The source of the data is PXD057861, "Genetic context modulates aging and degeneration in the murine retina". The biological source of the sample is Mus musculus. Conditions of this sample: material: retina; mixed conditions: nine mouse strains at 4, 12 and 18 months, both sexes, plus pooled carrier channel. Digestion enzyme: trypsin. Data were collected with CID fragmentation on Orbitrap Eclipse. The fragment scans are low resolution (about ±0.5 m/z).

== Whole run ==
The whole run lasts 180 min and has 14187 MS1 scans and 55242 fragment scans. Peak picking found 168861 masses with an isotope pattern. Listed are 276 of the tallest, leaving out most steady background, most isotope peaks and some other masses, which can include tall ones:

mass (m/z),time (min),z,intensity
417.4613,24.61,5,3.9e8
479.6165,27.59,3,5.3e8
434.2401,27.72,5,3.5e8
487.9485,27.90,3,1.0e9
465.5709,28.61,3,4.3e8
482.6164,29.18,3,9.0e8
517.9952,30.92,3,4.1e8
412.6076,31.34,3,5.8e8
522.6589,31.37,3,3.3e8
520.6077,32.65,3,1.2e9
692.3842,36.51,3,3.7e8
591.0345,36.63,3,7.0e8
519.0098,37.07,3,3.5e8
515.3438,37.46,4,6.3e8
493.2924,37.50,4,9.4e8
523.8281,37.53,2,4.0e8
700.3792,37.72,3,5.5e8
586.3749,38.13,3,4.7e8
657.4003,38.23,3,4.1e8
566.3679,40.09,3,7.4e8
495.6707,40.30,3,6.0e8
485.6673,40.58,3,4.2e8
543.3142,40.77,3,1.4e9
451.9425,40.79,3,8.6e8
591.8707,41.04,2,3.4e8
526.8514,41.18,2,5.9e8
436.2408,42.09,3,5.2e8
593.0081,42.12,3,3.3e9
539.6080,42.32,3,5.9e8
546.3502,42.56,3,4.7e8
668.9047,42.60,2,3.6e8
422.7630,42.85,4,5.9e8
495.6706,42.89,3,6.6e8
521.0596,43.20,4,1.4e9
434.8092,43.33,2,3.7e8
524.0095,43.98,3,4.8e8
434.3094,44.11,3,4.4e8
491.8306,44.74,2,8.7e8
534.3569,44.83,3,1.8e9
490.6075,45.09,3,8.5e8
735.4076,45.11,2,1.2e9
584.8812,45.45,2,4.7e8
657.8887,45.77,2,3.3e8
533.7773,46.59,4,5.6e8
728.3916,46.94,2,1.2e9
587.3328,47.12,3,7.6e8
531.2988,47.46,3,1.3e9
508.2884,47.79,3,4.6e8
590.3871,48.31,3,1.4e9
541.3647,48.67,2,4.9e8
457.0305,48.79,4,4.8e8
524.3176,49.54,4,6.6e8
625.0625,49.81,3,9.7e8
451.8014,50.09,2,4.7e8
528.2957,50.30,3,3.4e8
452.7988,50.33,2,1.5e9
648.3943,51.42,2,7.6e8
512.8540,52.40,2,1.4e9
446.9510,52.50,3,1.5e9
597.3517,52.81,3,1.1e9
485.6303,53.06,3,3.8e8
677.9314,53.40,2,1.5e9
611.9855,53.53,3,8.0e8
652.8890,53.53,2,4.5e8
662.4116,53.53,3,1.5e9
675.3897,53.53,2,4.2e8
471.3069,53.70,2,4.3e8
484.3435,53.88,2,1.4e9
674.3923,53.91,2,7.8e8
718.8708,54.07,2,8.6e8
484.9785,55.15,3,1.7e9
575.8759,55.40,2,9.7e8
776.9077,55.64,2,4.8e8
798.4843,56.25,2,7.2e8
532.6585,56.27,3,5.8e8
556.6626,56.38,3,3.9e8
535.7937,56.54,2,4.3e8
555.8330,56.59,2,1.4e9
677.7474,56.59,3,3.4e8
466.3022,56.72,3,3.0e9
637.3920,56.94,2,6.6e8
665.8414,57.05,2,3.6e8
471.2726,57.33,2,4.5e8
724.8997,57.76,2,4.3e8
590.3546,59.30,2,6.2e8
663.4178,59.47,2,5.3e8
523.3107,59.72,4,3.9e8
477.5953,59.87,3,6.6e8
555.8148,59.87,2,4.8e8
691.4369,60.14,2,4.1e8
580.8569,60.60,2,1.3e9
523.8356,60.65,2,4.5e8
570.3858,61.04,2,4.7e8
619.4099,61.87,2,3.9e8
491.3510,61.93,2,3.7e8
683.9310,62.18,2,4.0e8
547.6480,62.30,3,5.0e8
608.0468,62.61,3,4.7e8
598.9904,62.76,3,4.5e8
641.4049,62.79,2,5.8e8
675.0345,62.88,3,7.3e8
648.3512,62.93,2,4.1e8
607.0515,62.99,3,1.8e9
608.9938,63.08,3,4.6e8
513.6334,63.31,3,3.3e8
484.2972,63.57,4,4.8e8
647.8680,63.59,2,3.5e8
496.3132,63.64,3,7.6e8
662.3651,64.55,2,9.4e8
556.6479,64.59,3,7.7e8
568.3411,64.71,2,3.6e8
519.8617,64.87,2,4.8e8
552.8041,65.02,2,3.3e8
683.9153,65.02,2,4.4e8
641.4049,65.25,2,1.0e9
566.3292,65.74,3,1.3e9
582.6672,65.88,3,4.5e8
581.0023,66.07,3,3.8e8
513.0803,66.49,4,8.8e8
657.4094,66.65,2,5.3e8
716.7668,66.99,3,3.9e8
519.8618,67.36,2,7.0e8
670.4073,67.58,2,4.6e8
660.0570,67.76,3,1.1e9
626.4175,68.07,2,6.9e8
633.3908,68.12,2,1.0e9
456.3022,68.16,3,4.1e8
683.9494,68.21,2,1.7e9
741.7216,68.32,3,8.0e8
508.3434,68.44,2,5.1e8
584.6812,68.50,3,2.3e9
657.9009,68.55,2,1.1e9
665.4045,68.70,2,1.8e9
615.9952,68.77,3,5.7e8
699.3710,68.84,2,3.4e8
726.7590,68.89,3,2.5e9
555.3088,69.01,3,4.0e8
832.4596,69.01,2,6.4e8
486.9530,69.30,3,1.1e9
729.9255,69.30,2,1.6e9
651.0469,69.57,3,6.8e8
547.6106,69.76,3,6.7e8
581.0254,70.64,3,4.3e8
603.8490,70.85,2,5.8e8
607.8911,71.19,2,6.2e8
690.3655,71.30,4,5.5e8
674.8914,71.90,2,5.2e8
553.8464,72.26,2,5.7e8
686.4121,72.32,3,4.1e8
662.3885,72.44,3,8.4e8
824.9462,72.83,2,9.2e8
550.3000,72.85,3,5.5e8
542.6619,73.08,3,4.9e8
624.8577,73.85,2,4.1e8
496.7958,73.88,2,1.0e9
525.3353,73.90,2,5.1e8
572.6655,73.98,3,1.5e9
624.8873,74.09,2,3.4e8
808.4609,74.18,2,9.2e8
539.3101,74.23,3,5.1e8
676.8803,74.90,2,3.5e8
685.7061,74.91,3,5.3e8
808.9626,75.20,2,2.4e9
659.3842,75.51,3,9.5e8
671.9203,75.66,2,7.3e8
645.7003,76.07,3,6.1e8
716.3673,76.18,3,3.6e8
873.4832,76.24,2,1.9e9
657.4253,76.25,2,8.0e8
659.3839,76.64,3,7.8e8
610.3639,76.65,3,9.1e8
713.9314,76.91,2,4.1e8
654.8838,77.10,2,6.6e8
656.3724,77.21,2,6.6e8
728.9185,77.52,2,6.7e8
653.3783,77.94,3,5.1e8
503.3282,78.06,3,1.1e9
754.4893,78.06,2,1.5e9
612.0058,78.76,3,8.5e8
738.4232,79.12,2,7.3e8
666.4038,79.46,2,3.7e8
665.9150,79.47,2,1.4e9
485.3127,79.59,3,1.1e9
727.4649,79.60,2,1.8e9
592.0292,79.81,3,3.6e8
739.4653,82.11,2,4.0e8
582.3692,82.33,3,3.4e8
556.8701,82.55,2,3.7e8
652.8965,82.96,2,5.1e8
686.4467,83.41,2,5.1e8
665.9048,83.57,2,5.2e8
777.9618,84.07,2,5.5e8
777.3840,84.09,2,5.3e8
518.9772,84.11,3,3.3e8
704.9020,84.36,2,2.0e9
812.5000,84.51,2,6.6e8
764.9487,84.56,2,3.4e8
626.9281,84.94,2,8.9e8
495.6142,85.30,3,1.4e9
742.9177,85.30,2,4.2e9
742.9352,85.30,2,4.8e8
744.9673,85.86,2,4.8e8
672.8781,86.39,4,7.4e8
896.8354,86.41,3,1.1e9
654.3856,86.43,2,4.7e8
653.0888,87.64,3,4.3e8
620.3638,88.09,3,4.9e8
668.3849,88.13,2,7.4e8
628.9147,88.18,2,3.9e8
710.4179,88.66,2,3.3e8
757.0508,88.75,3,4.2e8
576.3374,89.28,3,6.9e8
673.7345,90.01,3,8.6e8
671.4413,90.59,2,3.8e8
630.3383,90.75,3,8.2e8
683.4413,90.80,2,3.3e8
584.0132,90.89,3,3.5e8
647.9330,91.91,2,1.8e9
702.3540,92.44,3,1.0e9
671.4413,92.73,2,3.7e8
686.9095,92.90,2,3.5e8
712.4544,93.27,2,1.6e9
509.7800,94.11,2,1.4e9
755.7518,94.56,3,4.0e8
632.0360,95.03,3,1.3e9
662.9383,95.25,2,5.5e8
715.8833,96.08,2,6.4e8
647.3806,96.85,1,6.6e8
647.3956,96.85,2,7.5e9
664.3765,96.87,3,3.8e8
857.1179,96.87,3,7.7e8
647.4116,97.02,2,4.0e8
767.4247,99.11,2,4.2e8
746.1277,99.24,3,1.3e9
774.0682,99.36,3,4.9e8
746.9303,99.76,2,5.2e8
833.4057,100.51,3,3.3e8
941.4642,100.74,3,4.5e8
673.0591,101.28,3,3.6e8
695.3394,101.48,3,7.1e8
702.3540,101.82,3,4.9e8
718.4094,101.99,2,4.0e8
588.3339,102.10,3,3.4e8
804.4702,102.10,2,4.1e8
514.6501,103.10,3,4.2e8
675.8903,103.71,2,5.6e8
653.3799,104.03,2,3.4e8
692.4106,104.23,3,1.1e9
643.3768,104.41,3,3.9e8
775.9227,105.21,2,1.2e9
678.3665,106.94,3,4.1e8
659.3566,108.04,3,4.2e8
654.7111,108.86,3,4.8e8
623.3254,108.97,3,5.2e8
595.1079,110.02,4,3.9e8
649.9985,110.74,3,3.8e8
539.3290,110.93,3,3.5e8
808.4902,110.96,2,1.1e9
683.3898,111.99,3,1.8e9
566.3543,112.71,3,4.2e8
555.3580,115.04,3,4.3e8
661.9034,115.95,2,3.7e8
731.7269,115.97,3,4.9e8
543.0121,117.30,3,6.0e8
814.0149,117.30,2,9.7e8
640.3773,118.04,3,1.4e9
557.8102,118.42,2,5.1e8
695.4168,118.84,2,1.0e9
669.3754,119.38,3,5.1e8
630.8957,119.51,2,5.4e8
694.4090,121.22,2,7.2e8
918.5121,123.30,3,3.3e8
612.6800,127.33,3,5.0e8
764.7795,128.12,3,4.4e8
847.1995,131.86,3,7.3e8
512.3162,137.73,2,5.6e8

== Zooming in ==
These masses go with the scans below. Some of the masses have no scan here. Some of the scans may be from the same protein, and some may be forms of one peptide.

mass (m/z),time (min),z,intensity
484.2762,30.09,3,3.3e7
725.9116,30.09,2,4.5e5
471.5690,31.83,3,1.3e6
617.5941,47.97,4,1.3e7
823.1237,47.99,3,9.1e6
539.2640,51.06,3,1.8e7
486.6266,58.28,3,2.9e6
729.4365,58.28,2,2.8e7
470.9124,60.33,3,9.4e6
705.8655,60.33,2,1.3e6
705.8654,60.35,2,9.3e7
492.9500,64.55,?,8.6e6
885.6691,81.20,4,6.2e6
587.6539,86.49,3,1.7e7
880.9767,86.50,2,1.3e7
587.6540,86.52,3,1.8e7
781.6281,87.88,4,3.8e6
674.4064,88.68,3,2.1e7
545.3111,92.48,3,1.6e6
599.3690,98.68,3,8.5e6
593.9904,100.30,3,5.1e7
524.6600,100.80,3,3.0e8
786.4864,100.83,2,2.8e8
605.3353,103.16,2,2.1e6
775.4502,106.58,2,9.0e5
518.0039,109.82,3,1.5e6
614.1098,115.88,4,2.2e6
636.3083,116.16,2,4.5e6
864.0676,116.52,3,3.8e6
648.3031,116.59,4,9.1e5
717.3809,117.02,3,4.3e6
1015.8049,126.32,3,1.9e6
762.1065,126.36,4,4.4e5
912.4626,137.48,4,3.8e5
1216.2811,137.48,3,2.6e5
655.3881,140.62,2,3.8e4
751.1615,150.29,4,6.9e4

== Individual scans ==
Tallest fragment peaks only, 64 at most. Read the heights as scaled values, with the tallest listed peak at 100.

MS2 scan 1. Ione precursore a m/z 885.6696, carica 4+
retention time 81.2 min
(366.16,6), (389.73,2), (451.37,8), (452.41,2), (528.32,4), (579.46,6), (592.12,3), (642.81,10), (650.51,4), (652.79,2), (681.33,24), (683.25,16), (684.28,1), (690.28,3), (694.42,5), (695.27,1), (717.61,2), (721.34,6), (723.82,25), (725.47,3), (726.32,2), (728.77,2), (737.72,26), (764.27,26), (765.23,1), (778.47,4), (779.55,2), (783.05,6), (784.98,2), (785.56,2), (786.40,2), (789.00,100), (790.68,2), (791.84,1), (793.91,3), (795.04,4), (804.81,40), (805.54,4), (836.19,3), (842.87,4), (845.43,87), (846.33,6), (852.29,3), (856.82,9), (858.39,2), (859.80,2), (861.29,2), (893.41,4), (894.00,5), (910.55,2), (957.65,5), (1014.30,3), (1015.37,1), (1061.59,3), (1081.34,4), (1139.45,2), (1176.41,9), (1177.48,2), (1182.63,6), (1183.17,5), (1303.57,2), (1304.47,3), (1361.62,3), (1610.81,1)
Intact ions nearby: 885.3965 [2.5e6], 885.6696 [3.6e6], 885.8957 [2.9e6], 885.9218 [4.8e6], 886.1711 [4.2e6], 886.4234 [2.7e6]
Peak assignments: nothing assigned
Candidates, best first: none found

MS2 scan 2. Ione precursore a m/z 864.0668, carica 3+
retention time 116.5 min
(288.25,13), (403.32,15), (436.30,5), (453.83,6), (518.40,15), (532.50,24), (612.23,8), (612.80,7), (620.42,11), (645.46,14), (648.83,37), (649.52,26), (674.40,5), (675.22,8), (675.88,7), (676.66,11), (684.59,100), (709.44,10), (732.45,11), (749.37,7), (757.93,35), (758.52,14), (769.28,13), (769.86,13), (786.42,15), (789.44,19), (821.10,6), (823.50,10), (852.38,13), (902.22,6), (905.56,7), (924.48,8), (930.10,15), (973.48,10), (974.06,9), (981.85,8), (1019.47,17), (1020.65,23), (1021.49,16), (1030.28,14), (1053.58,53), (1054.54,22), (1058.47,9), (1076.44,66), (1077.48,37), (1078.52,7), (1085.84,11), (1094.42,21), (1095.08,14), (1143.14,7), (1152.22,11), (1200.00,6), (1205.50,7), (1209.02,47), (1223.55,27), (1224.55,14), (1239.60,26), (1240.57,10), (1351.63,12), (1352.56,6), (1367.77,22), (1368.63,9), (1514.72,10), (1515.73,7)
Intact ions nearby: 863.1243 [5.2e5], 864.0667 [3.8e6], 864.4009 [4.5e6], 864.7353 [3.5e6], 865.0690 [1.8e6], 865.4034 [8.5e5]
Peak assignments: y(2) +IR at 288.25, y(3) +D at 403.32, y(5) +LE at 645.46, y(6) +S at 732.45, y(7) +G at 789.44, y(9) +DD at 1019.47, y(10) +G at 1076.44, y(11) +F at 1223.55, y(11) 2+ at 612.23, y(13) +GA at 1351.63, y(13) 2+ at 676.66, y(14) 2+ +W at 769.28, b(1) +[TMTpro]-M at 436.30, b(3) +C[Carbamidomethyl]I at 709.44, b(4) +N at 823.50, b(5) +T at 924.48, b(6) +E at 1053.58, b(7) +W at 1239.60, b(8) 2+ +G at 648.83, b(9) +A at 1367.77, b(9) 2+ at 684.59, b(10) +F at 1514.72, b(10) 2+ at 757.93, b(11) 2+ +G at 786.42, b(14) 2+ +DDG at 930.10, b(15) 2+ +S at 973.48, b(16) 2+ +L at 1030.28, b(17) 2+ +E at 1094.42, b(18) 2+ +D at 1152.22, b(19) 2+ +I at 1209.02, y(11)-H2O at 1205.50, b(18)-H2O 2+ at 1143.14, b(6) M+1 at 1054.54, y(10) M+1 at 1077.48, y(11) M+1 at 1224.55, b(7) M+1 at 1240.57, y(13) M+1 at 1352.56, b(9) M+1 at 1368.63, b(10) M+1 at 1515.73
Candidates, best first:
  [TMTpro]-MC[Carbamidomethyl]INTEWGAFGDDGSLEDIR (confident)
Protein: Hexokinase-1 (Hk1, P17710)

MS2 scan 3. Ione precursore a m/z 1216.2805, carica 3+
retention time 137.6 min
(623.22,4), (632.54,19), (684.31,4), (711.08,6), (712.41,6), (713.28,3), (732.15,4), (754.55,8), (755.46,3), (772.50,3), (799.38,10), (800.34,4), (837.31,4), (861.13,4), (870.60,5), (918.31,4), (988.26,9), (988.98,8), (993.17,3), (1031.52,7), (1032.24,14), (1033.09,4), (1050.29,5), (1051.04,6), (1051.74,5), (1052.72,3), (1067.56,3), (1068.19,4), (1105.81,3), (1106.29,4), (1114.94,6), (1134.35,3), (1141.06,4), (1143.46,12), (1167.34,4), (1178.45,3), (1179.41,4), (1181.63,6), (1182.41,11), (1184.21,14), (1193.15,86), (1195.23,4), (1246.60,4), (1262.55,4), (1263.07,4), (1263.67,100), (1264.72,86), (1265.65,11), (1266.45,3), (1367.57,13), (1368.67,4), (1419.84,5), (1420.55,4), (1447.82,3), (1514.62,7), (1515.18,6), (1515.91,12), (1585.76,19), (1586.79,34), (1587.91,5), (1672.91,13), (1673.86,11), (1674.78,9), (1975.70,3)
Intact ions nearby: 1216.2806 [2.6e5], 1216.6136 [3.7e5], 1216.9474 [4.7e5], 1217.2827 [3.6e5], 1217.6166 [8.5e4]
Peak assignments: y(4) at 754.55, y(7) +PTV at 1051.74, y(9) +PD at 1263.67, y(9) 2+ at 632.54, y(11) +GV at 1419.84, y(16) 2+ at 988.26, y(17) 2+ +S at 1031.52, b(7) at 1181.63, b(9) +DA at 1367.57, b(10) +F at 1514.62, b(11) +A at 1585.76, b(12) +S at 1672.91, b(18) 2+ at 1143.46, y(9)-NH3 at 1246.60, y(4) M+1 at 755.46, y(7) M+1 at 1052.72, y(9) M+1 at 1264.72, b(9) M+1 at 1368.67, b(12) M+1 at 1673.86
Candidates, best first:
  [TMTpro]-WNSNDFIDAFASPTEVEGVPDPTVMATK[TMTpro] (fairly confident)
Protein: Membrane-associated phosphatidylinositol transfer protein 1 (Pitpnm1, O35954)

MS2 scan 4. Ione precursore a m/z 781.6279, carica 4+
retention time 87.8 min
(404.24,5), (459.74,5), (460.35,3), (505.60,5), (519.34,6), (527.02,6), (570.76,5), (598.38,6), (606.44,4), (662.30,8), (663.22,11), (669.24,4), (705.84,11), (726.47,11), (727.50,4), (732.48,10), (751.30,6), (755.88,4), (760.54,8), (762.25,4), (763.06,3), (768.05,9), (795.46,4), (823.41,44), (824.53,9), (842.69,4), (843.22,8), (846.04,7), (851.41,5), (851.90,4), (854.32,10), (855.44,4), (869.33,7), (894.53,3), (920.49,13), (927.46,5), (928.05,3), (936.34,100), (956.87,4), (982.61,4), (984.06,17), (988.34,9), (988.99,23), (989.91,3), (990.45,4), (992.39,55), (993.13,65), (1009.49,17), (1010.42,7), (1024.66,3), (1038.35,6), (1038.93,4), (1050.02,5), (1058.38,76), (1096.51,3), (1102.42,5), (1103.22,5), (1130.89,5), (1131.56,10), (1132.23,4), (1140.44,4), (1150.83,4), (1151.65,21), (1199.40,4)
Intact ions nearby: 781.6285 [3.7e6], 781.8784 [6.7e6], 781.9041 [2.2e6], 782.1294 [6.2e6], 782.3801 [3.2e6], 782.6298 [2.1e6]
Peak assignments: y(4) at 598.38, y(5) +Q at 726.47, y(7) +GH at 920.49, y(13) 2+ at 854.32, y(14) 2+ +Y at 936.34, y(15) 2+ +L at 992.39, y(16) 2+ +M at 1058.38, y(16) 3+ at 705.84, y(17) 3+ +W at 768.05, b(1) +[TMTpro]-V at 404.24, b(2) +D at 519.34, b(5) +SGC[Carbamidomethyl] at 823.41, b(6) +W at 1009.49, b(7) +M at 1140.44, b(11) 2+ at 851.41, y(10) 2+ or b(4) at 663.22, y(5) M+1 at 727.50, b(5) M+1 at 824.53, b(6) M+1 at 1010.42
Candidates, best first:
  [TMTpro]-VDSGC[Carbamidomethyl]WMLYERPNYQGHQYFLR (confident)
Protein: Gamma-crystallin C (Crygc, Q61597) (or a close relative)

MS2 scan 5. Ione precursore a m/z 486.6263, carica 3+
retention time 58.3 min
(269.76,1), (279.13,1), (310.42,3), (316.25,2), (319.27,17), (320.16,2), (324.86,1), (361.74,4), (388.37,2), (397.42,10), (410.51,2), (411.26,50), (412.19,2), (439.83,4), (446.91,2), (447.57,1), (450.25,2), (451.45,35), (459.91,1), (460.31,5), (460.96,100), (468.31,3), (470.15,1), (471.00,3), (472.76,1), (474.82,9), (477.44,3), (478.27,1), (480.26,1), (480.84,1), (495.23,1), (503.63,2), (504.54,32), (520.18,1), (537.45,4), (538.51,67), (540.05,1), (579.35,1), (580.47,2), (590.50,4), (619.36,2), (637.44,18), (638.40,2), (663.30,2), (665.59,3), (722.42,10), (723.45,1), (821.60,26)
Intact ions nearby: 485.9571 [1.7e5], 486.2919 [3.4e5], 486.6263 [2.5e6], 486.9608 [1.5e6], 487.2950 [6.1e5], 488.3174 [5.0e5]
Peak assignments: y(1) +K[TMTpro] at 451.45, y(2) +S at 538.51, y(3) 2+ +V at 319.27, y(5) 2+ +GV at 397.42, b(3) +[TMTpro]-TVC[Carbamidomethyl] at 665.59, b(4) +G at 722.42, b(4) 2+ at 361.74, b(5) +V at 821.60, b(5) 2+ at 411.26, b(6) 2+ +V at 460.96, b(7) 2+ +S at 504.54, y(5)-H2O 2+ at 388.37, y(3) or a(3) at 637.44, b(4) M+1 at 723.45
Candidates, best first:
  [TMTpro]-TVC[Carbamidomethyl]GVVSK[TMTpro] (confident)
Protein: Hexokinase-1 (Hk1, P17710)

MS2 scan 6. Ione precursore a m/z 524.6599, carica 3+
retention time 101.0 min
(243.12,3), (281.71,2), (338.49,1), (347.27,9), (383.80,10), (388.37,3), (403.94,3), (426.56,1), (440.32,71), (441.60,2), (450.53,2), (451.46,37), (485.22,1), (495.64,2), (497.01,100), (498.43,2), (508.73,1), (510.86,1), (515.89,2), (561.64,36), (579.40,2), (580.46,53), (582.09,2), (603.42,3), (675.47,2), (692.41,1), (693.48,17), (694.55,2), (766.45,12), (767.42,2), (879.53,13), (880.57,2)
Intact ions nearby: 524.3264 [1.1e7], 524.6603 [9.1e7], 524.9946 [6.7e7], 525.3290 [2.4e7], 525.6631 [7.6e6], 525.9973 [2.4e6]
Peak assignments: y(1) +K[TMTpro] at 451.46, y(2) +E at 580.46, y(3) +L at 693.48, y(3) 2+ at 347.27, y(4) 2+ +L at 403.94, b(3) +[TMTpro]-GLQ at 603.42, b(4) +Y at 766.45, b(4) 2+ at 383.80, b(5) +L at 879.53, b(5) 2+ at 440.32, b(6) 2+ +L at 497.01, b(7) 2+ +E at 561.64, y(3) M+1 at 694.55, b(4) M+1 at 767.42, b(5) M+1 at 880.57
Candidates, best first:
  [TMTpro]-GLQYLLEK[TMTpro] (confident)
Protein: Beta-crystallin B2 (Crybb2, P62696)

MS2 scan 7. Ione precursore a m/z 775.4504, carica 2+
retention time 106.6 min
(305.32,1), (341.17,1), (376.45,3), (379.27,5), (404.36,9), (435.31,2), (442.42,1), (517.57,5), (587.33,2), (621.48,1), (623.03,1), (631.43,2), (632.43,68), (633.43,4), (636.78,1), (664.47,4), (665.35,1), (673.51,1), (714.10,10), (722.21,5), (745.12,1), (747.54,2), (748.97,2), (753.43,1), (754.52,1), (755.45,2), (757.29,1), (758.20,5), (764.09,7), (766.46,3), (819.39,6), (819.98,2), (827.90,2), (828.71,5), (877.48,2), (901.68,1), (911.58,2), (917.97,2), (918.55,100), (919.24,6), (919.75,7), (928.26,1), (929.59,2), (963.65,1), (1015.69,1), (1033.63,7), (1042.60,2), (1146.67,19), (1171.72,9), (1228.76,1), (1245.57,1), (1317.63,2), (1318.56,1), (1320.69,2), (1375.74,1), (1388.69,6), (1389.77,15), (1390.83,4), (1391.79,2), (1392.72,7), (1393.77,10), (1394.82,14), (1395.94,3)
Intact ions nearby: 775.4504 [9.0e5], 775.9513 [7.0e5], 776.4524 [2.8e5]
Peak assignments: y(3) +GFR at 379.27, y(8) at 918.55, y(9) +D at 1033.63, y(10) +L at 1146.67, b(1) +[TMTpro]-V at 404.36, b(3) +LD at 632.43, b(5) +PV at 828.71, b(6) +T at 929.59, b(8) +LE at 1171.72, b(9) +G at 1228.76, b(6)-H2O at 911.58, a(1) at 376.45, p-H2O 2+ at 766.46, b(3) M+1 at 633.43
Candidates, best first:
  [TMTpro]-VLDPVTLEGFR (confident)
Protein: Brain-enriched guanylate kinase-associated (Begain, A0A1B0GT88)

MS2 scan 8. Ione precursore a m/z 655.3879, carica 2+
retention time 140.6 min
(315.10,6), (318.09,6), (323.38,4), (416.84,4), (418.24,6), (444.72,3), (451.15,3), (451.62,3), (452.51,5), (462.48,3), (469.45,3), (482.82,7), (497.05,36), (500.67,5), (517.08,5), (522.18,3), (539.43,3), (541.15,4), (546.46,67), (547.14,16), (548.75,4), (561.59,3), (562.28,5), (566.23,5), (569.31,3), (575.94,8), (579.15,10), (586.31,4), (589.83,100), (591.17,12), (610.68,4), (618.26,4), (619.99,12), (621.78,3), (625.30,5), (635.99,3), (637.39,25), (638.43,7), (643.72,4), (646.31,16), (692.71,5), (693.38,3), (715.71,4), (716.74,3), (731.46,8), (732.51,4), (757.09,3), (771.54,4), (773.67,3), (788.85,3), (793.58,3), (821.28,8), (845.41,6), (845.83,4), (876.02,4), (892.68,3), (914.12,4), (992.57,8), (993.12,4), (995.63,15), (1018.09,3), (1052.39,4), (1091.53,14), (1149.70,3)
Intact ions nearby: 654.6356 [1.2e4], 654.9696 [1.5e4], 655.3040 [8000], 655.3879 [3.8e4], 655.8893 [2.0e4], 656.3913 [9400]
Peak assignments: y(3) +VSL at 318.09, y(5) +GF at 522.18, y(6) +G at 579.15, b(1) +[TMTpro]-I at 418.24, b(2) +E at 547.14, b(3) +A at 618.26, b(4) +L at 731.46, b(6) +GG at 845.41, b(7) +F at 992.57, b(8) +V at 1091.53, p-H2O 2+ at 646.31, b(4) M+1 at 732.51
Candidates, best first:
  [TMTpro]-IEALGGFVSL (confident)
Protein: Protein phosphatase 1F (Ppm1f, Q8CGA0)

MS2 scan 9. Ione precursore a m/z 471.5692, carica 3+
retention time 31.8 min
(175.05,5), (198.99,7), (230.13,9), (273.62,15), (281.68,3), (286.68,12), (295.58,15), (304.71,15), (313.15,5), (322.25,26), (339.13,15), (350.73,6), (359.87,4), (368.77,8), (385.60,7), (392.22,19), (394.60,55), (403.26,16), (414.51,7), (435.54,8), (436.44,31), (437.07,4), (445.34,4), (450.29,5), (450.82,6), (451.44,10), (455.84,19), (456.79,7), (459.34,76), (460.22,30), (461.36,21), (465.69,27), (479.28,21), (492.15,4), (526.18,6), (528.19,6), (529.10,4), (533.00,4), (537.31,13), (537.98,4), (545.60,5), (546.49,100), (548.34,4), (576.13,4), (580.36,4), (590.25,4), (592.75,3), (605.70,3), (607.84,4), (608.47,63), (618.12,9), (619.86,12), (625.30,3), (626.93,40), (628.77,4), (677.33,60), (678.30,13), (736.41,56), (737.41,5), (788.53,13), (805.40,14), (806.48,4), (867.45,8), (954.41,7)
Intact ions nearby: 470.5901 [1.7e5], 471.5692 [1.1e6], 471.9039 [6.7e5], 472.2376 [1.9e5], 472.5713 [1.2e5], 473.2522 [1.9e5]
Peak assignments: y(1) +R at 175.05, y(2) +F at 322.25, y(3) +H at 459.34, y(3) 2+ at 230.13, y(4) 2+ +S at 273.62, y(5) +M at 677.33, y(5) 2+ at 339.13, y(6) +Q at 805.40, y(6) 2+ at 403.26, b(1) +[TMTpro]-S at 392.22, b(2) +S at 479.28, b(3) +E at 608.47, b(3) 2+ at 304.71, b(4) +Q at 736.41, b(4) 2+ at 368.77, b(5) +M at 867.45, b(6) +S at 954.41, b(7) 2+ +H at 546.49, b(8) 2+ +F at 619.86, b(7)-H2O 2+ at 537.31, a(3) at 580.36, p-H2O 3+ at 465.69, y(3) M+1 at 460.22, y(5) M+1 at 678.30, b(4) M+1 at 737.41, y(6) M+1 at 806.48
Candidates, best first:
  [TMTpro]-SSEQMSHFR (confident)
Protein: Carbonic anhydrase 2 (Ca2, P00920)

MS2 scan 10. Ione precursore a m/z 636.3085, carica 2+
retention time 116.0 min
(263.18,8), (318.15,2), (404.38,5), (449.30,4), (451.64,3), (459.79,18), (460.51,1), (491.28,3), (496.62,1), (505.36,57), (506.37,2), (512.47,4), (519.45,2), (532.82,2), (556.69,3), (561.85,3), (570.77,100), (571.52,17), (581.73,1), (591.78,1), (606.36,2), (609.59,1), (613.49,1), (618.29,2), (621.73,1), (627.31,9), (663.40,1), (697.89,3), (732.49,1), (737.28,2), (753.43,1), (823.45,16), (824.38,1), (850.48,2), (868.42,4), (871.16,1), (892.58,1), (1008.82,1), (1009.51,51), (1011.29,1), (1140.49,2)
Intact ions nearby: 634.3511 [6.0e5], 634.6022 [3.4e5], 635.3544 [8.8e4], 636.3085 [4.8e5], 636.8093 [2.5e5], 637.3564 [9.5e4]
Relative to scan 4, this peptide measures about 1851.88 Da lighter. Recurring here: scan 4's b(1), b(5), b(6) and b(7).
Peak assignments: y(2) +ML at 263.18, y(3) +W at 449.30, y(7) at 868.42, b(1) +[TMTpro]-V at 404.38, b(4) +DSG at 663.40, b(5) +C[Carbamidomethyl] at 823.45, b(6) +W at 1009.51, b(7) +M at 1140.49, y(7)-H2O at 850.48, a(2) at 491.28, p-H2O 2+ at 627.31, b(5) M+1 at 824.38
Candidates, best first:
  [TMTpro]-VDSGC[Carbamidomethyl]WML (confident)
Protein: Gamma-crystallin C (Crygc, Q61597) (or a close relative)

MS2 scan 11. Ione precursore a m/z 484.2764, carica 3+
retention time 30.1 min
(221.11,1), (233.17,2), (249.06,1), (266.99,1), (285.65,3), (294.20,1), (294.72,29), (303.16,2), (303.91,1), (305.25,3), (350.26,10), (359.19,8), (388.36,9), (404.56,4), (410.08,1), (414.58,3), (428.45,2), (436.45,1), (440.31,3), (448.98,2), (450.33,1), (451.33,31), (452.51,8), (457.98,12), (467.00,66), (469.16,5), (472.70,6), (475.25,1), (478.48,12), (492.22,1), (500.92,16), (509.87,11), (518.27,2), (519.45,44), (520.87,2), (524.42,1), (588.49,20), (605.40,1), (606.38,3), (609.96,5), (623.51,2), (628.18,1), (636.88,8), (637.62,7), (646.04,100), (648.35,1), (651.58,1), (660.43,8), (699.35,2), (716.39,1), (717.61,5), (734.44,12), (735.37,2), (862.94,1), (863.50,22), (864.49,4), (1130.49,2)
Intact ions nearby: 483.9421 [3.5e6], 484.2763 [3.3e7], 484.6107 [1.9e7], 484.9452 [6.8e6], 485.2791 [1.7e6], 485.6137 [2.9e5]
Peak assignments: y(1) +K[TMTpro] at 451.33, y(2) +H at 588.49, y(2) 2+ at 294.72, y(3) +E at 717.61, y(5) 2+ +SQ at 467.00, y(6) 3+ +D at 350.26, b(1) +[TMTpro]-V at 404.56, b(2) +D at 519.45, b(3) +S at 606.38, b(4) +Q at 734.44, b(5) +E at 863.50, b(6) 2+ +H at 500.92, y(4)-H2O 2+ at 414.58, y(5)-H2O 2+ at 457.98, p-H2O 3+ at 478.48, y(1) M+1 at 452.51, b(4) M+1 at 735.37, b(5) M+1 at 864.49
Candidates, best first:
  [TMTpro]-VDSQEHK[TMTpro] (confident)
Protein: Beta-crystallin B2 (Crybb2, P62696)

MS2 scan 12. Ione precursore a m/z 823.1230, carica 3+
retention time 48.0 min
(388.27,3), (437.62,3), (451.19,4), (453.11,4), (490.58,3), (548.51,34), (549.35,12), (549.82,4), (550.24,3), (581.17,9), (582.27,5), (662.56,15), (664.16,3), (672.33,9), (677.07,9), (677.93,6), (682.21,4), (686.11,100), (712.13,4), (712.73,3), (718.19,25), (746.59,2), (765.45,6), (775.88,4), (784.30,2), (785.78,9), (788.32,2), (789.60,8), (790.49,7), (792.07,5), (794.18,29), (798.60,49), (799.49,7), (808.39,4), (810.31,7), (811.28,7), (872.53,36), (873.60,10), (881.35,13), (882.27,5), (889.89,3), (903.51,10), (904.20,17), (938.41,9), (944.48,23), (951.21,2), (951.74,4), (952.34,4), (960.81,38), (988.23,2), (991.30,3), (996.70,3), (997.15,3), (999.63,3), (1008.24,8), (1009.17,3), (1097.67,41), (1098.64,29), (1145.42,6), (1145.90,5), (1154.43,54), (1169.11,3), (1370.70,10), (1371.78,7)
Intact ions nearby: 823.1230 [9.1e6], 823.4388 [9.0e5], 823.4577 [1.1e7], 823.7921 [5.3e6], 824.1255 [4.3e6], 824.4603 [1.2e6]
Peak assignments: y(2) +PK[TMTpro] at 548.51, y(3) +N at 662.56, y(4) 2+ +L at 388.27, y(5) +P at 872.53, y(7) +PQ at 1097.67, y(8) 2+ +K[TMTpro] at 765.45, y(9) 2+ +G at 794.18, y(12) 2+ +TQA at 944.48, y(13) 2+ +Q at 1008.24, y(14) 3+ +H at 718.19, b(4) at 453.11, b(5) +Q at 581.17, b(6) +T at 682.21, b(7) +Q at 810.31, b(8) +A at 881.35, b(9) +G at 938.41, b(10) +K[TMTpro] at 1370.70, b(10) 2+ at 686.11, b(12) 2+ +PQ at 798.60, b(14) 2+ +PL at 903.51, b(15) 2+ +N at 960.81, b(10)-H2O 2+ at 677.07, y(16) 3+ or y(9)-NH3 2+ at 785.78, y(2) M+1 at 549.35, y(5) M+1 at 873.60, b(8) M+1 at 882.27, y(7) M+1 at 1098.64, b(10) M+1 at 1371.78
Candidates, best first:
  [Acetyl]-ASDHQTQAGK[TMTpro]PQPLNPK[TMTpro] (confident)
Protein: Beta-crystallin B2 (Crybb2, P62696)

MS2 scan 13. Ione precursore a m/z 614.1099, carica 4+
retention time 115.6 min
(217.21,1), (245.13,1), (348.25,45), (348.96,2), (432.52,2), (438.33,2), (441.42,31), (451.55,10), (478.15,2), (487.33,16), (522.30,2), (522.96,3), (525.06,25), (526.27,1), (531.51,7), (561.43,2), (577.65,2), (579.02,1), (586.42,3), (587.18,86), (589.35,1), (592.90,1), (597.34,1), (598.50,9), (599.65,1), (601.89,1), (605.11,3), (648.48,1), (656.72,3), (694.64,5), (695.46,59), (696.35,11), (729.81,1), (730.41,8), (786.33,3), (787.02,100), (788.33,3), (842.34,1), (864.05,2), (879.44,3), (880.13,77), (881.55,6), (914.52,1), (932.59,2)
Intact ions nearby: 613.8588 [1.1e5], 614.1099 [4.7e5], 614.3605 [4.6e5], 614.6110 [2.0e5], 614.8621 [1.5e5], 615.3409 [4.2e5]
Peak assignments: y(1) +K[TMTpro] at 451.55, y(2) +F at 598.50, y(3) +P at 695.46, y(3) 2+ at 348.25, y(4) +W at 881.55, y(4) 2+ at 441.42, b(7) 2+ at 730.41, b(8) 2+ +L at 787.02, b(9) 2+ +W at 880.13, y(2) M+1 at 599.65, y(3) M+1 at 696.35
Candidates, best first:
  [TMTpro]-FK[TMTpro]EANNFLWPFK[TMTpro] (confident)
Protein: Large ribosomal subunit protein uL30 (Rpl7, P14148)

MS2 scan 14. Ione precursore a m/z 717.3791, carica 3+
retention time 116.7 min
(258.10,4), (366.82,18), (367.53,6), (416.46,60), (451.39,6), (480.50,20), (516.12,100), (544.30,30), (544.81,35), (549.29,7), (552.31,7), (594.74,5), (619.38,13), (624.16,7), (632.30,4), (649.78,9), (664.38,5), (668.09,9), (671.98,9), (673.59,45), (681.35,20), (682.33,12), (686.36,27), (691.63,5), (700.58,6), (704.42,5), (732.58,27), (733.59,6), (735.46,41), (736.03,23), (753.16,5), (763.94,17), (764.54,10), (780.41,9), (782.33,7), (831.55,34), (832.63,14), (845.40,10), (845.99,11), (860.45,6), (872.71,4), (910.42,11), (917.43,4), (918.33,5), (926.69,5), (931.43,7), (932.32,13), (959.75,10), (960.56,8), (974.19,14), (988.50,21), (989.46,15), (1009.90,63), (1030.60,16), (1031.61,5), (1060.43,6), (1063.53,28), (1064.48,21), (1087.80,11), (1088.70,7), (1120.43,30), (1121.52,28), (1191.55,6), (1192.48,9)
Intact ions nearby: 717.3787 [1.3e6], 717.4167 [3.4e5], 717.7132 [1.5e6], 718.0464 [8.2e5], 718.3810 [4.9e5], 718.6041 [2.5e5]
Peak assignments: y(5) at 624.16, y(6) +G at 681.35, y(7) +V at 780.41, y(9) +PW at 1063.53, y(10) +G at 1120.43, y(11) +A at 1191.55, b(4) at 619.38, b(5) +L at 732.58, b(5) 2+ at 366.82, b(6) +V at 831.55, b(6) 2+ at 416.46, b(7) +Q at 959.75, b(7) 2+ at 480.50, b(8) +A at 1030.60, b(8) 2+ at 516.12, b(9) +G at 1087.80, b(9) 2+ at 544.81, b(11) 2+ +PW at 686.36, b(12) 2+ +V at 735.46, b(13) 2+ +G at 763.94, b(14) 2+ +Y at 845.40, b(15) 2+ +E at 910.42, b(16) 2+ +Q at 974.19, b(17) 2+ +A at 1009.90, y(6)-NH3 at 664.38, b(5) M+1 at 733.59, b(6) M+1 at 832.63, b(7) M+1 at 960.56, b(8) M+1 at 1031.61, y(9) M+1 at 1064.48, b(9) M+1 at 1088.70
Candidates, best first:
  [TMTpro]-AGSVLVQAGPWVGYEQAN (confident)
Protein: Beta-crystallin B2 (Crybb2, P62696)

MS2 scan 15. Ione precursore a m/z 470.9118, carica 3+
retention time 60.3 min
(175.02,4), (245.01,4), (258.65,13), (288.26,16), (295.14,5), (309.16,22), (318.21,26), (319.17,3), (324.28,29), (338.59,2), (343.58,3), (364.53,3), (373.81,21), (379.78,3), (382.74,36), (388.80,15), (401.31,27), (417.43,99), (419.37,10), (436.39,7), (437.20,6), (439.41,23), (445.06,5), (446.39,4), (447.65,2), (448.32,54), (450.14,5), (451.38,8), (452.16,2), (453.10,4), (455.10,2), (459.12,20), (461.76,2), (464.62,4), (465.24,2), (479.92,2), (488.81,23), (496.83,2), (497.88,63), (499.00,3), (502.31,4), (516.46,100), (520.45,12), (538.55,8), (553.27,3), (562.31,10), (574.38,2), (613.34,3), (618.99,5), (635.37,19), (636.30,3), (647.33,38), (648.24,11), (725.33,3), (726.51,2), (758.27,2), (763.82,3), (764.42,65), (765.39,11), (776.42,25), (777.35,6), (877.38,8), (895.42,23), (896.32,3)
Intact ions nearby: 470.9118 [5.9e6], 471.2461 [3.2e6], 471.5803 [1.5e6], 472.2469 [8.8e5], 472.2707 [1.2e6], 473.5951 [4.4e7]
Peak assignments: y(1) +R at 175.02, y(2) +L at 288.26, y(3) +E at 417.43, y(4) +V at 516.46, y(4) 2+ at 258.65, y(5) +M at 647.33, y(5) 2+ at 324.28, y(6) +E at 776.42, y(6) 2+ at 388.80, y(7) 2+ +D at 446.39, y(8) 2+ +T at 496.83, b(1) +[TMTpro]-N at 419.37, b(2) +T at 520.45, b(3) +D at 635.37, b(3) 2+ at 318.21, b(4) +E at 764.42, b(4) 2+ at 382.74, b(5) +M at 895.42, b(5) 2+ at 448.32, b(6) 2+ +V at 497.88, b(7) 2+ +E at 562.31, b(8) 2+ +L at 618.99, b(2)-H2O at 502.31, b(4)-H2O 2+ at 373.81, b(5)-H2O at 877.38, b(5)-H2O 2+ at 439.41, b(3) M+1 at 636.30, y(5) M+1 at 648.24, b(4) M+1 at 765.39, y(6) M+1 at 777.35, b(5) M+1 at 896.32
Candidates, best first:
  [TMTpro]-NTDEMVELR (confident)
Protein: Heterogeneous nuclear ribonucleoprotein K (Hnrnpk, P61979)

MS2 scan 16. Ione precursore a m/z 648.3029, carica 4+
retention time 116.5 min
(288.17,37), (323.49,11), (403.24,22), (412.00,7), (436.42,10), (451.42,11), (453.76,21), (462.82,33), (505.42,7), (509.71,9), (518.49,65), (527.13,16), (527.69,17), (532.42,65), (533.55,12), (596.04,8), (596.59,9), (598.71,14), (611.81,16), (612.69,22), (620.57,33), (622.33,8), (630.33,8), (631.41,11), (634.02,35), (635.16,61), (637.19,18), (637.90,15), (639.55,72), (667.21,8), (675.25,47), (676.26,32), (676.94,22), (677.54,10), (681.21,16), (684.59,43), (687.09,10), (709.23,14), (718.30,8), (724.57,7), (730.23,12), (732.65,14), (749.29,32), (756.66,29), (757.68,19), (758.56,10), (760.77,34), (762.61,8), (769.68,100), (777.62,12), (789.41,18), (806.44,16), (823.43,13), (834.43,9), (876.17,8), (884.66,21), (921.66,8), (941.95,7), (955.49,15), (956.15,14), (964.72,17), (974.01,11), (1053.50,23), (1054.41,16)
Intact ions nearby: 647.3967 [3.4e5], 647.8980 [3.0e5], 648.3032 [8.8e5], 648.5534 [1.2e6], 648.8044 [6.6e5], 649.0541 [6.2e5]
The same neutral mass as scan 2, at another charge and at about the same time. The peaks in common include that scan's b(4), b(6), y(2), y(3), y(7) and y(14) 2+.
Peak assignments: y(2) +IR at 288.17, y(3) +D at 403.24, y(4) +E at 532.42, y(7) +GSL at 789.41, y(14) 2+ at 769.68, y(16) 2+ +TE at 884.66, b(4) at 823.43, b(6) +TE at 1053.50, y(13)-H2O 2+ at 667.21, y(16)-NH3 2+ at 876.17, y(4) M+1 at 533.55, b(6) M+1 at 1054.41
Candidates, best first:
  [TMTpro]-MC[Carbamidomethyl]INTEWGAFGDDGSLEDIR (confident)
Protein: Hexokinase-1 (Hk1, P17710)

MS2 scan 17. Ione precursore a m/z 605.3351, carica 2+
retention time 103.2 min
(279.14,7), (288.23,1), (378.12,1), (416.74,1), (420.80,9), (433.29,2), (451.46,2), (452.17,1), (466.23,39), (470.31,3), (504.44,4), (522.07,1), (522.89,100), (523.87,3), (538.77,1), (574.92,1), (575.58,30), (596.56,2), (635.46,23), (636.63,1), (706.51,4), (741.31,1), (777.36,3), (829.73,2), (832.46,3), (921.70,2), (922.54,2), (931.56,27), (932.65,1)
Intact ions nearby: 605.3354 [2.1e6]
Peak assignments: y(2) +LF at 279.14, y(5) +PC[Carbamidomethyl]V at 635.46, y(6) +A at 706.51, y(7) +A at 777.36, b(2) +[TMTpro]-QA at 504.44, b(3) +A at 575.58, b(5) +PC[Carbamidomethyl] at 832.46, b(6) +V at 931.56, p-H2O 2+ at 596.56, y(5) M+1 at 636.63, b(6) M+1 at 932.65
Candidates, best first:
  [TMTpro]-QAAPC[Carbamidomethyl]VLF (confident)
Protein: Transitional endoplasmic reticulum ATPase (Vcp, Q01853)

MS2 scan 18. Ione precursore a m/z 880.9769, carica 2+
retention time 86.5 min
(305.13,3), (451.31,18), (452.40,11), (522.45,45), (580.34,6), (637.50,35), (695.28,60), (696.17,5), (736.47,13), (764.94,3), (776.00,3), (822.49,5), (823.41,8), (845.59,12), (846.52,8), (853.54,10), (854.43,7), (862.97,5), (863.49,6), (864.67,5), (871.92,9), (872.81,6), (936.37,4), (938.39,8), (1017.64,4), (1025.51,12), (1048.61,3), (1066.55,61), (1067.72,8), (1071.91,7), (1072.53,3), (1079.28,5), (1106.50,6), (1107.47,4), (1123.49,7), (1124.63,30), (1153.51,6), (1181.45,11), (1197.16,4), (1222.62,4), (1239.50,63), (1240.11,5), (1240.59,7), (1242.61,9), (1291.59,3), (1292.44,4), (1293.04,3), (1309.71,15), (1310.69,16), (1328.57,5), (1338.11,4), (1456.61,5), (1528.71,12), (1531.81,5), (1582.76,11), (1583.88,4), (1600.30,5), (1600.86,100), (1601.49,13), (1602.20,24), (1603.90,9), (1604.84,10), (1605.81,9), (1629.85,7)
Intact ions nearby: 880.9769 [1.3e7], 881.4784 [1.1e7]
Peak assignments: y(1) +K[TMTpro] at 451.31, y(2) +A at 522.45, y(3) +D at 637.50, y(4) +V at 736.47, y(5) +S at 823.41, y(7) +WG at 1066.55, y(8) +D at 1181.45, y(9) +Q at 1309.71, b(2) +[TMTpro]-FQ at 580.34, b(3) +D at 695.28, b(5) +WG at 938.39, b(6) +S at 1025.51, b(7) +V at 1124.63, b(8) +D at 1239.50, b(9) +A at 1310.69, y(7)-H2O at 1048.61, y(9)-H2O at 1291.59, b(7)-H2O at 1106.50, b(8)-NH3 at 1222.62, a(4) at 853.54, p-H2O 2+ at 871.92, b(3) M+1 at 696.17, y(7) M+1 at 1067.72
Candidates, best first:
  [TMTpro]-FQDWGSVDAK[TMTpro] (confident)
Protein: Gamma-crystallin C (Crygc, Q61597)

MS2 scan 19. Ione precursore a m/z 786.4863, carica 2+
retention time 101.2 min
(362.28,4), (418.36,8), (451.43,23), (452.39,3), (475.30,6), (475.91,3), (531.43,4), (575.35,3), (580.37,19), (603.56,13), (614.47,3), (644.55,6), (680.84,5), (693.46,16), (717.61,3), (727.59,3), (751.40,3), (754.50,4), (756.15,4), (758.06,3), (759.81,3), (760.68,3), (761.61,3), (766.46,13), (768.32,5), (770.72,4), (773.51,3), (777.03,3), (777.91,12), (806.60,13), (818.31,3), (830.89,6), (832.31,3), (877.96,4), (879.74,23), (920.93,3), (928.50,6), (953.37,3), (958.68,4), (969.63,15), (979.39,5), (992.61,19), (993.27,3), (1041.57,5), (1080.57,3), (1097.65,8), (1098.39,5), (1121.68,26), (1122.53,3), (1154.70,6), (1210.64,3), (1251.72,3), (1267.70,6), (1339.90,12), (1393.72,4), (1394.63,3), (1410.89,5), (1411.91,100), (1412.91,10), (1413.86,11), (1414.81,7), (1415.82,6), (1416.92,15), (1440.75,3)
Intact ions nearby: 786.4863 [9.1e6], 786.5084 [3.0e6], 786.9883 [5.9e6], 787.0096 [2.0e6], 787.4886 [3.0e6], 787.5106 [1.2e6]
The same neutral mass as scan 6, in a different charge state and at about the same time. Shared peaks include that scan's b(3), b(4), b(5), y(1), y(2) and y(3).
Peak assignments: y(1) +K[TMTpro] at 451.43, y(2) +E at 580.37, y(3) +L at 693.46, y(4) +L at 806.60, y(5) +Y at 969.63, y(6) +Q at 1097.65, b(1) +[TMTpro]-G at 362.28, b(2) +L at 475.30, b(3) +Q at 603.56, b(4) +Y at 766.46, b(5) +L at 879.74, b(6) +L at 992.61, b(7) +E at 1121.68, y(6)-NH3 at 1080.57, a(3) at 575.35, y(1) M+1 at 452.39, b(7) M+1 at 1122.53
Candidates, best first:
  [TMTpro]-GLQYLLEK[TMTpro] (confident)
Protein: Beta-crystallin B2 (Crybb2, P62696)

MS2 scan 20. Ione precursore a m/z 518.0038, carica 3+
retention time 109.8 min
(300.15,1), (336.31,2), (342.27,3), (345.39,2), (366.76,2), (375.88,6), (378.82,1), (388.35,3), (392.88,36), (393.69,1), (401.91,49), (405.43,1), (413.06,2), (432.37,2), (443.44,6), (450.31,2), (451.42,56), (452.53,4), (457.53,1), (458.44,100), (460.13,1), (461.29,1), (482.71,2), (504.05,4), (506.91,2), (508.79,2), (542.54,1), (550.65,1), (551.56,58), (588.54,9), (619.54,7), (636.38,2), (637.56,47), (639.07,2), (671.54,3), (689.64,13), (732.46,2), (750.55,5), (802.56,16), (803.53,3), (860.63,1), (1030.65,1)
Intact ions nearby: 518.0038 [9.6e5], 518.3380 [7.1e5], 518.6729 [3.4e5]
Peak assignments: y(1) +K[TMTpro] at 451.42, y(3) +DA at 637.56, y(4) +L at 750.55, y(4) 2+ at 375.88, y(5) 2+ +L at 432.37, b(3) +[TMTpro]-ALV at 588.54, b(4) +T at 689.64, b(5) +L at 802.56, b(5) 2+ at 401.91, b(6) 2+ +L at 458.44, b(8) 2+ +DA at 551.56, y(3)-H2O at 619.54, b(4)-H2O at 671.54, b(4)-H2O 2+ at 336.31, b(5)-H2O 2+ at 392.88, b(7)-H2O 2+ at 506.91, y(1) M+1 at 452.53, b(5) M+1 at 803.53
Candidates, best first:
  [TMTpro]-ALVTLLDAK[TMTpro] (confident)
Protein: Protein phosphatase 1F (Ppm1f, Q8CGA0)

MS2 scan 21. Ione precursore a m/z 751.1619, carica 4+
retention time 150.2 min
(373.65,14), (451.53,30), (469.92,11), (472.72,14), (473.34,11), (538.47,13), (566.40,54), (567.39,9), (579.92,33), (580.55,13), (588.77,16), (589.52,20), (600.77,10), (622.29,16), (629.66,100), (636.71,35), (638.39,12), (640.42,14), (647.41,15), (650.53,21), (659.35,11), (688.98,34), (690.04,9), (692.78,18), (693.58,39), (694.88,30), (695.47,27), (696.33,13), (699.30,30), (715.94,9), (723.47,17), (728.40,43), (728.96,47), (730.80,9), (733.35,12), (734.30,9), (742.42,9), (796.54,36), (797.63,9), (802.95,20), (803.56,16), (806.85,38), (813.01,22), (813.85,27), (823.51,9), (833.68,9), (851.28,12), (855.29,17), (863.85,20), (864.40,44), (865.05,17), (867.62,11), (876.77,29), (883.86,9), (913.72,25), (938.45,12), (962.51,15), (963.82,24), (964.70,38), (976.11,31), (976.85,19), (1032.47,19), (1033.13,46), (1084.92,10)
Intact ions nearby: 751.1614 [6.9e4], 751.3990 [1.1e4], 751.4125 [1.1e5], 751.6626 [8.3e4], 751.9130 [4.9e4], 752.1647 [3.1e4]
Peak assignments: y(1) +K[TMTpro] at 451.53, y(2) +D at 566.40, y(3) +E at 695.47, y(4) +Q at 823.51, y(5) +D at 938.45, y(5) 2+ at 469.92, y(11) 2+ at 813.85, y(12) 2+ +T at 864.40, y(13) 2+ +V at 913.72, b(4) at 647.41, b(6) +VS at 833.68, b(7) +E at 962.51, b(11) 2+ at 688.98, b(13) 2+ +DL at 802.95, b(14) 2+ +F at 876.77, b(16) 2+ +QA at 976.11, y(2) M+1 at 567.39, y(3) M+1 at 696.33
Candidates, best first:
  [TMTpro]-TALGVSELTVTDLFQAIDQEDK[TMTpro] (confident)
Protein: Lysophosphatidylcholine acyltransferase 1 (Lpcat1, Q3TFD2)

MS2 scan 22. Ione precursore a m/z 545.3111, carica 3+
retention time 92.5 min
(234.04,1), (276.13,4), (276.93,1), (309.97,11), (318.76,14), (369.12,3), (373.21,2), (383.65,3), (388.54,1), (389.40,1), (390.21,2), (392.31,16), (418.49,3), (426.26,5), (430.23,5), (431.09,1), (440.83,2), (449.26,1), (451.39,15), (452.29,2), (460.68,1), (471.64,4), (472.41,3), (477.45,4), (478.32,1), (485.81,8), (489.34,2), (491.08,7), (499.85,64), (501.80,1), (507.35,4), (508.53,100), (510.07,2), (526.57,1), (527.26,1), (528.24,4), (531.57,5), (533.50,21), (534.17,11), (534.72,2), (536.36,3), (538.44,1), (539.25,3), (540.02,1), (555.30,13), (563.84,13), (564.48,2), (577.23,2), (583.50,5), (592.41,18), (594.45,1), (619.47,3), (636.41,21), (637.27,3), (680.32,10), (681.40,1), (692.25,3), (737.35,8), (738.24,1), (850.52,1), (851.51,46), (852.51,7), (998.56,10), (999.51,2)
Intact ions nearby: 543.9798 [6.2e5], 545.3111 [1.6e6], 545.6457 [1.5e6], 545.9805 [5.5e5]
Peak assignments: y(1) +K[TMTpro] at 451.39, y(2) +G at 508.53, y(3) +Q at 636.41, y(3) 2+ at 318.76, y(4) 2+ +F at 392.31, b(1) +[TMTpro]-L at 418.49, b(2) +D at 533.50, b(3) +F at 680.32, b(4) +G at 737.35, b(5) +N at 851.51, b(5) 2+ at 426.26, b(6) +F at 998.56, b(6) 2+ at 499.85, b(7) 2+ +Q at 563.84, b(8) 2+ +G at 592.41, y(3)-NH3 at 619.47, b(8)-H2O 2+ at 583.50, y(1) M+1 at 452.29, y(3) M+1 at 637.27, b(3) M+1 at 681.40, b(4) M+1 at 738.24, b(5) M+1 at 852.51, b(6) M+1 at 999.51
Candidates, best first:
  [TMTpro]-LDFGNFQGK[TMTpro] (confident)
Protein: Gamma-glutamylcyclotransferase (Ggct, Q9D7X8)

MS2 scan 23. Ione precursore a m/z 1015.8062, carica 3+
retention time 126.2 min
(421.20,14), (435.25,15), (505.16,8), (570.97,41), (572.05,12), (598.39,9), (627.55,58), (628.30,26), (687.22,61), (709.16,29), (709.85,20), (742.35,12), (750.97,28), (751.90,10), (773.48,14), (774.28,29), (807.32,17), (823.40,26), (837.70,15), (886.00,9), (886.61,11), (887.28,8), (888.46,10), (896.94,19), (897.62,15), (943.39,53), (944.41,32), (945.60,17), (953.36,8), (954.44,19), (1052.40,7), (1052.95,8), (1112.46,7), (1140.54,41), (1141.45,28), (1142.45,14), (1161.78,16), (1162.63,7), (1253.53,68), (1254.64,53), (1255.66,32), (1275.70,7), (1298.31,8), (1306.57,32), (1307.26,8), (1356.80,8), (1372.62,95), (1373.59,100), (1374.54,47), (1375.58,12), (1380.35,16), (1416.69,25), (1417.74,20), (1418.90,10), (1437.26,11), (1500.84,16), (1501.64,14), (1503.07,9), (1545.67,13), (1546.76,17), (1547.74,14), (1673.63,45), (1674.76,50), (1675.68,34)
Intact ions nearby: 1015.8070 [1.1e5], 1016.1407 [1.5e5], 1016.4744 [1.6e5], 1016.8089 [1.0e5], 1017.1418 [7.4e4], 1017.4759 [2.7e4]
Peak assignments: y(3) +FLR at 435.25, y(4) +Y at 598.39, y(7) +GC[Carbamidomethyl]Q at 943.39, y(10) +NFA at 1275.70, y(11) +P at 1372.62, y(11) 2+ at 687.22, y(12) 2+ +Q at 750.97, y(14) 2+ +YE at 896.94, y(15) 2+ +L at 953.36, b(5) at 823.40, b(6) 2+ +W at 505.16, b(7) +M at 1140.54, b(7) 2+ at 570.97, b(8) +L at 1253.53, b(9) +Y at 1416.69, b(10) +E at 1545.67, b(10) 2+ at 773.48, b(11) +Q at 1673.63, b(11) 2+ at 837.70, b(12) 2+ +P at 886.00, b(15) 2+ +NFA at 1052.40, y(7) M+1 at 944.41, b(7) M+1 at 1141.45, b(8) M+1 at 1254.64, y(11) M+1 at 1373.59, b(9) M+1 at 1417.74, b(11) M+1 at 1674.76
Candidates, best first:
  [TMTpro]-VDSGC[Carbamidomethyl]WMLYEQPNFAGC[Carbamidomethyl]QYFLR (confident)
Protein: Gamma-crystallin F (Crygf, Q9CXV3) (or a close relative)

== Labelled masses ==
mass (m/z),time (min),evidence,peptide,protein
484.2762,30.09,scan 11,[TMTpro]-VDSQEHK[TMTpro],Crybb2
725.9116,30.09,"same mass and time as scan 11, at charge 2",[TMTpro]-VDSQEHK[TMTpro],Crybb2
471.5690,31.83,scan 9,[TMTpro]-SSEQMSHFR,Ca2
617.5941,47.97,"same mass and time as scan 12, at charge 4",[Acetyl]-ASDHQTQAGK[TMTpro]PQPLNPK[TMTpro],Crybb2
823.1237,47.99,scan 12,[Acetyl]-ASDHQTQAGK[TMTpro]PQPLNPK[TMTpro],Crybb2
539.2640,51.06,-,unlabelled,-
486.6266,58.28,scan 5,[TMTpro]-TVC[Carbamidomethyl]GVVSK[TMTpro],Hk1
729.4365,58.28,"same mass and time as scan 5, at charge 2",[TMTpro]-TVC[Carbamidomethyl]GVVSK[TMTpro],Hk1
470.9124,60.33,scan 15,[TMTpro]-NTDEMVELR,Hnrnpk
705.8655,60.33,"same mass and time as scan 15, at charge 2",[TMTpro]-NTDEMVELR,Hnrnpk
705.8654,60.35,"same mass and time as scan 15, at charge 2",[TMTpro]-NTDEMVELR,Hnrnpk
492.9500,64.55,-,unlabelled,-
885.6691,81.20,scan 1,unlabelled,-
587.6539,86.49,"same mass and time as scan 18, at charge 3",[TMTpro]-FQDWGSVDAK[TMTpro],Crygc
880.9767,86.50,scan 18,[TMTpro]-FQDWGSVDAK[TMTpro],Crygc
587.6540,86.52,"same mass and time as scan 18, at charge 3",[TMTpro]-FQDWGSVDAK[TMTpro],Crygc
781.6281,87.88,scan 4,[TMTpro]-VDSGC[Carbamidomethyl]WMLYERPNYQGHQYFLR,Crygc (or a close relative)
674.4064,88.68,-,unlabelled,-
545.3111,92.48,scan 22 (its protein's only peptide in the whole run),[TMTpro]-LDFGNFQGK[TMTpro],Ggct (rests on one peptide)
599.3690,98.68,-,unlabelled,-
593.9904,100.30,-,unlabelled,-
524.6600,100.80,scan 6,[TMTpro]-GLQYLLEK[TMTpro],Crybb2
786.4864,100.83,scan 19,[TMTpro]-GLQYLLEK[TMTpro],Crybb2
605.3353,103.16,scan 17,[TMTpro]-QAAPC[Carbamidomethyl]VLF,Vcp
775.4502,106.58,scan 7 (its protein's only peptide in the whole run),[TMTpro]-VLDPVTLEGFR,Begain (rests on one peptide)
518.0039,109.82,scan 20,[TMTpro]-ALVTLLDAK[TMTpro],Ppm1f
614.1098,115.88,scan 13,[TMTpro]-FK[TMTpro]EANNFLWPFK[TMTpro],Rpl7
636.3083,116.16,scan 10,[TMTpro]-VDSGC[Carbamidomethyl]WML,Crygc (or a close relative)
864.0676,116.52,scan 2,[TMTpro]-MC[Carbamidomethyl]INTEWGAFGDDGSLEDIR,Hk1
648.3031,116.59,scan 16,[TMTpro]-MC[Carbamidomethyl]INTEWGAFGDDGSLEDIR,Hk1
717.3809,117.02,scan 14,[TMTpro]-AGSVLVQAGPWVGYEQAN,Crybb2
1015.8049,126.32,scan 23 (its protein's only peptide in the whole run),[TMTpro]-VDSGC[Carbamidomethyl]WMLYEQPNFAGC[Carbamidomethyl]QYFLR,Crygf (or a close relative) (rests on one peptide)
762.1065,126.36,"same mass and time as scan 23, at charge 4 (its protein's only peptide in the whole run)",[TMTpro]-VDSGC[Carbamidomethyl]WMLYEQPNFAGC[Carbamidomethyl]QYFLR,Crygf (or a close relative) (rests on one peptide)
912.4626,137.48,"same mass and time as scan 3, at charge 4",[TMTpro]-WNSNDFIDAFASPTEVEGVPDPTVMATK[TMTpro],Pitpnm1
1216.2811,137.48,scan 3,[TMTpro]-WNSNDFIDAFASPTEVEGVPDPTVMATK[TMTpro],Pitpnm1
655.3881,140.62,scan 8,[TMTpro]-IEALGGFVSL,Ppm1f
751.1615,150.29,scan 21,[TMTpro]-TALGVSELTVTDLFQAIDQEDK[TMTpro],Lpcat1

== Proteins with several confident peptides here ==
- Scans 2, 5 and 16: 2 peptides of Hexokinase-1 (Hk1, P17710). These scans cover residues 311-330 and 877-884 of its 974 residues.
- Scans 4, 10 and 18: 3 peptides of Gamma-crystallin C (Crygc, Q61597). These scans cover residues 38-59 and 154-163 of its 174 residues. 2 of the peptides could also come from a close relative.
- Scans 6, 11, 12, 14 and 19: 4 peptides of Beta-crystallin B2 (Crybb2, P62696). These scans cover residues 2-18, 49-66, 102-108 and 161-168 of its 205 residues.
- Scans 8 and 20: 2 peptides of Protein phosphatase 1F (Ppm1f, Q8CGA0). These scans cover residues 112-120 and 300-309 of its 452 residues.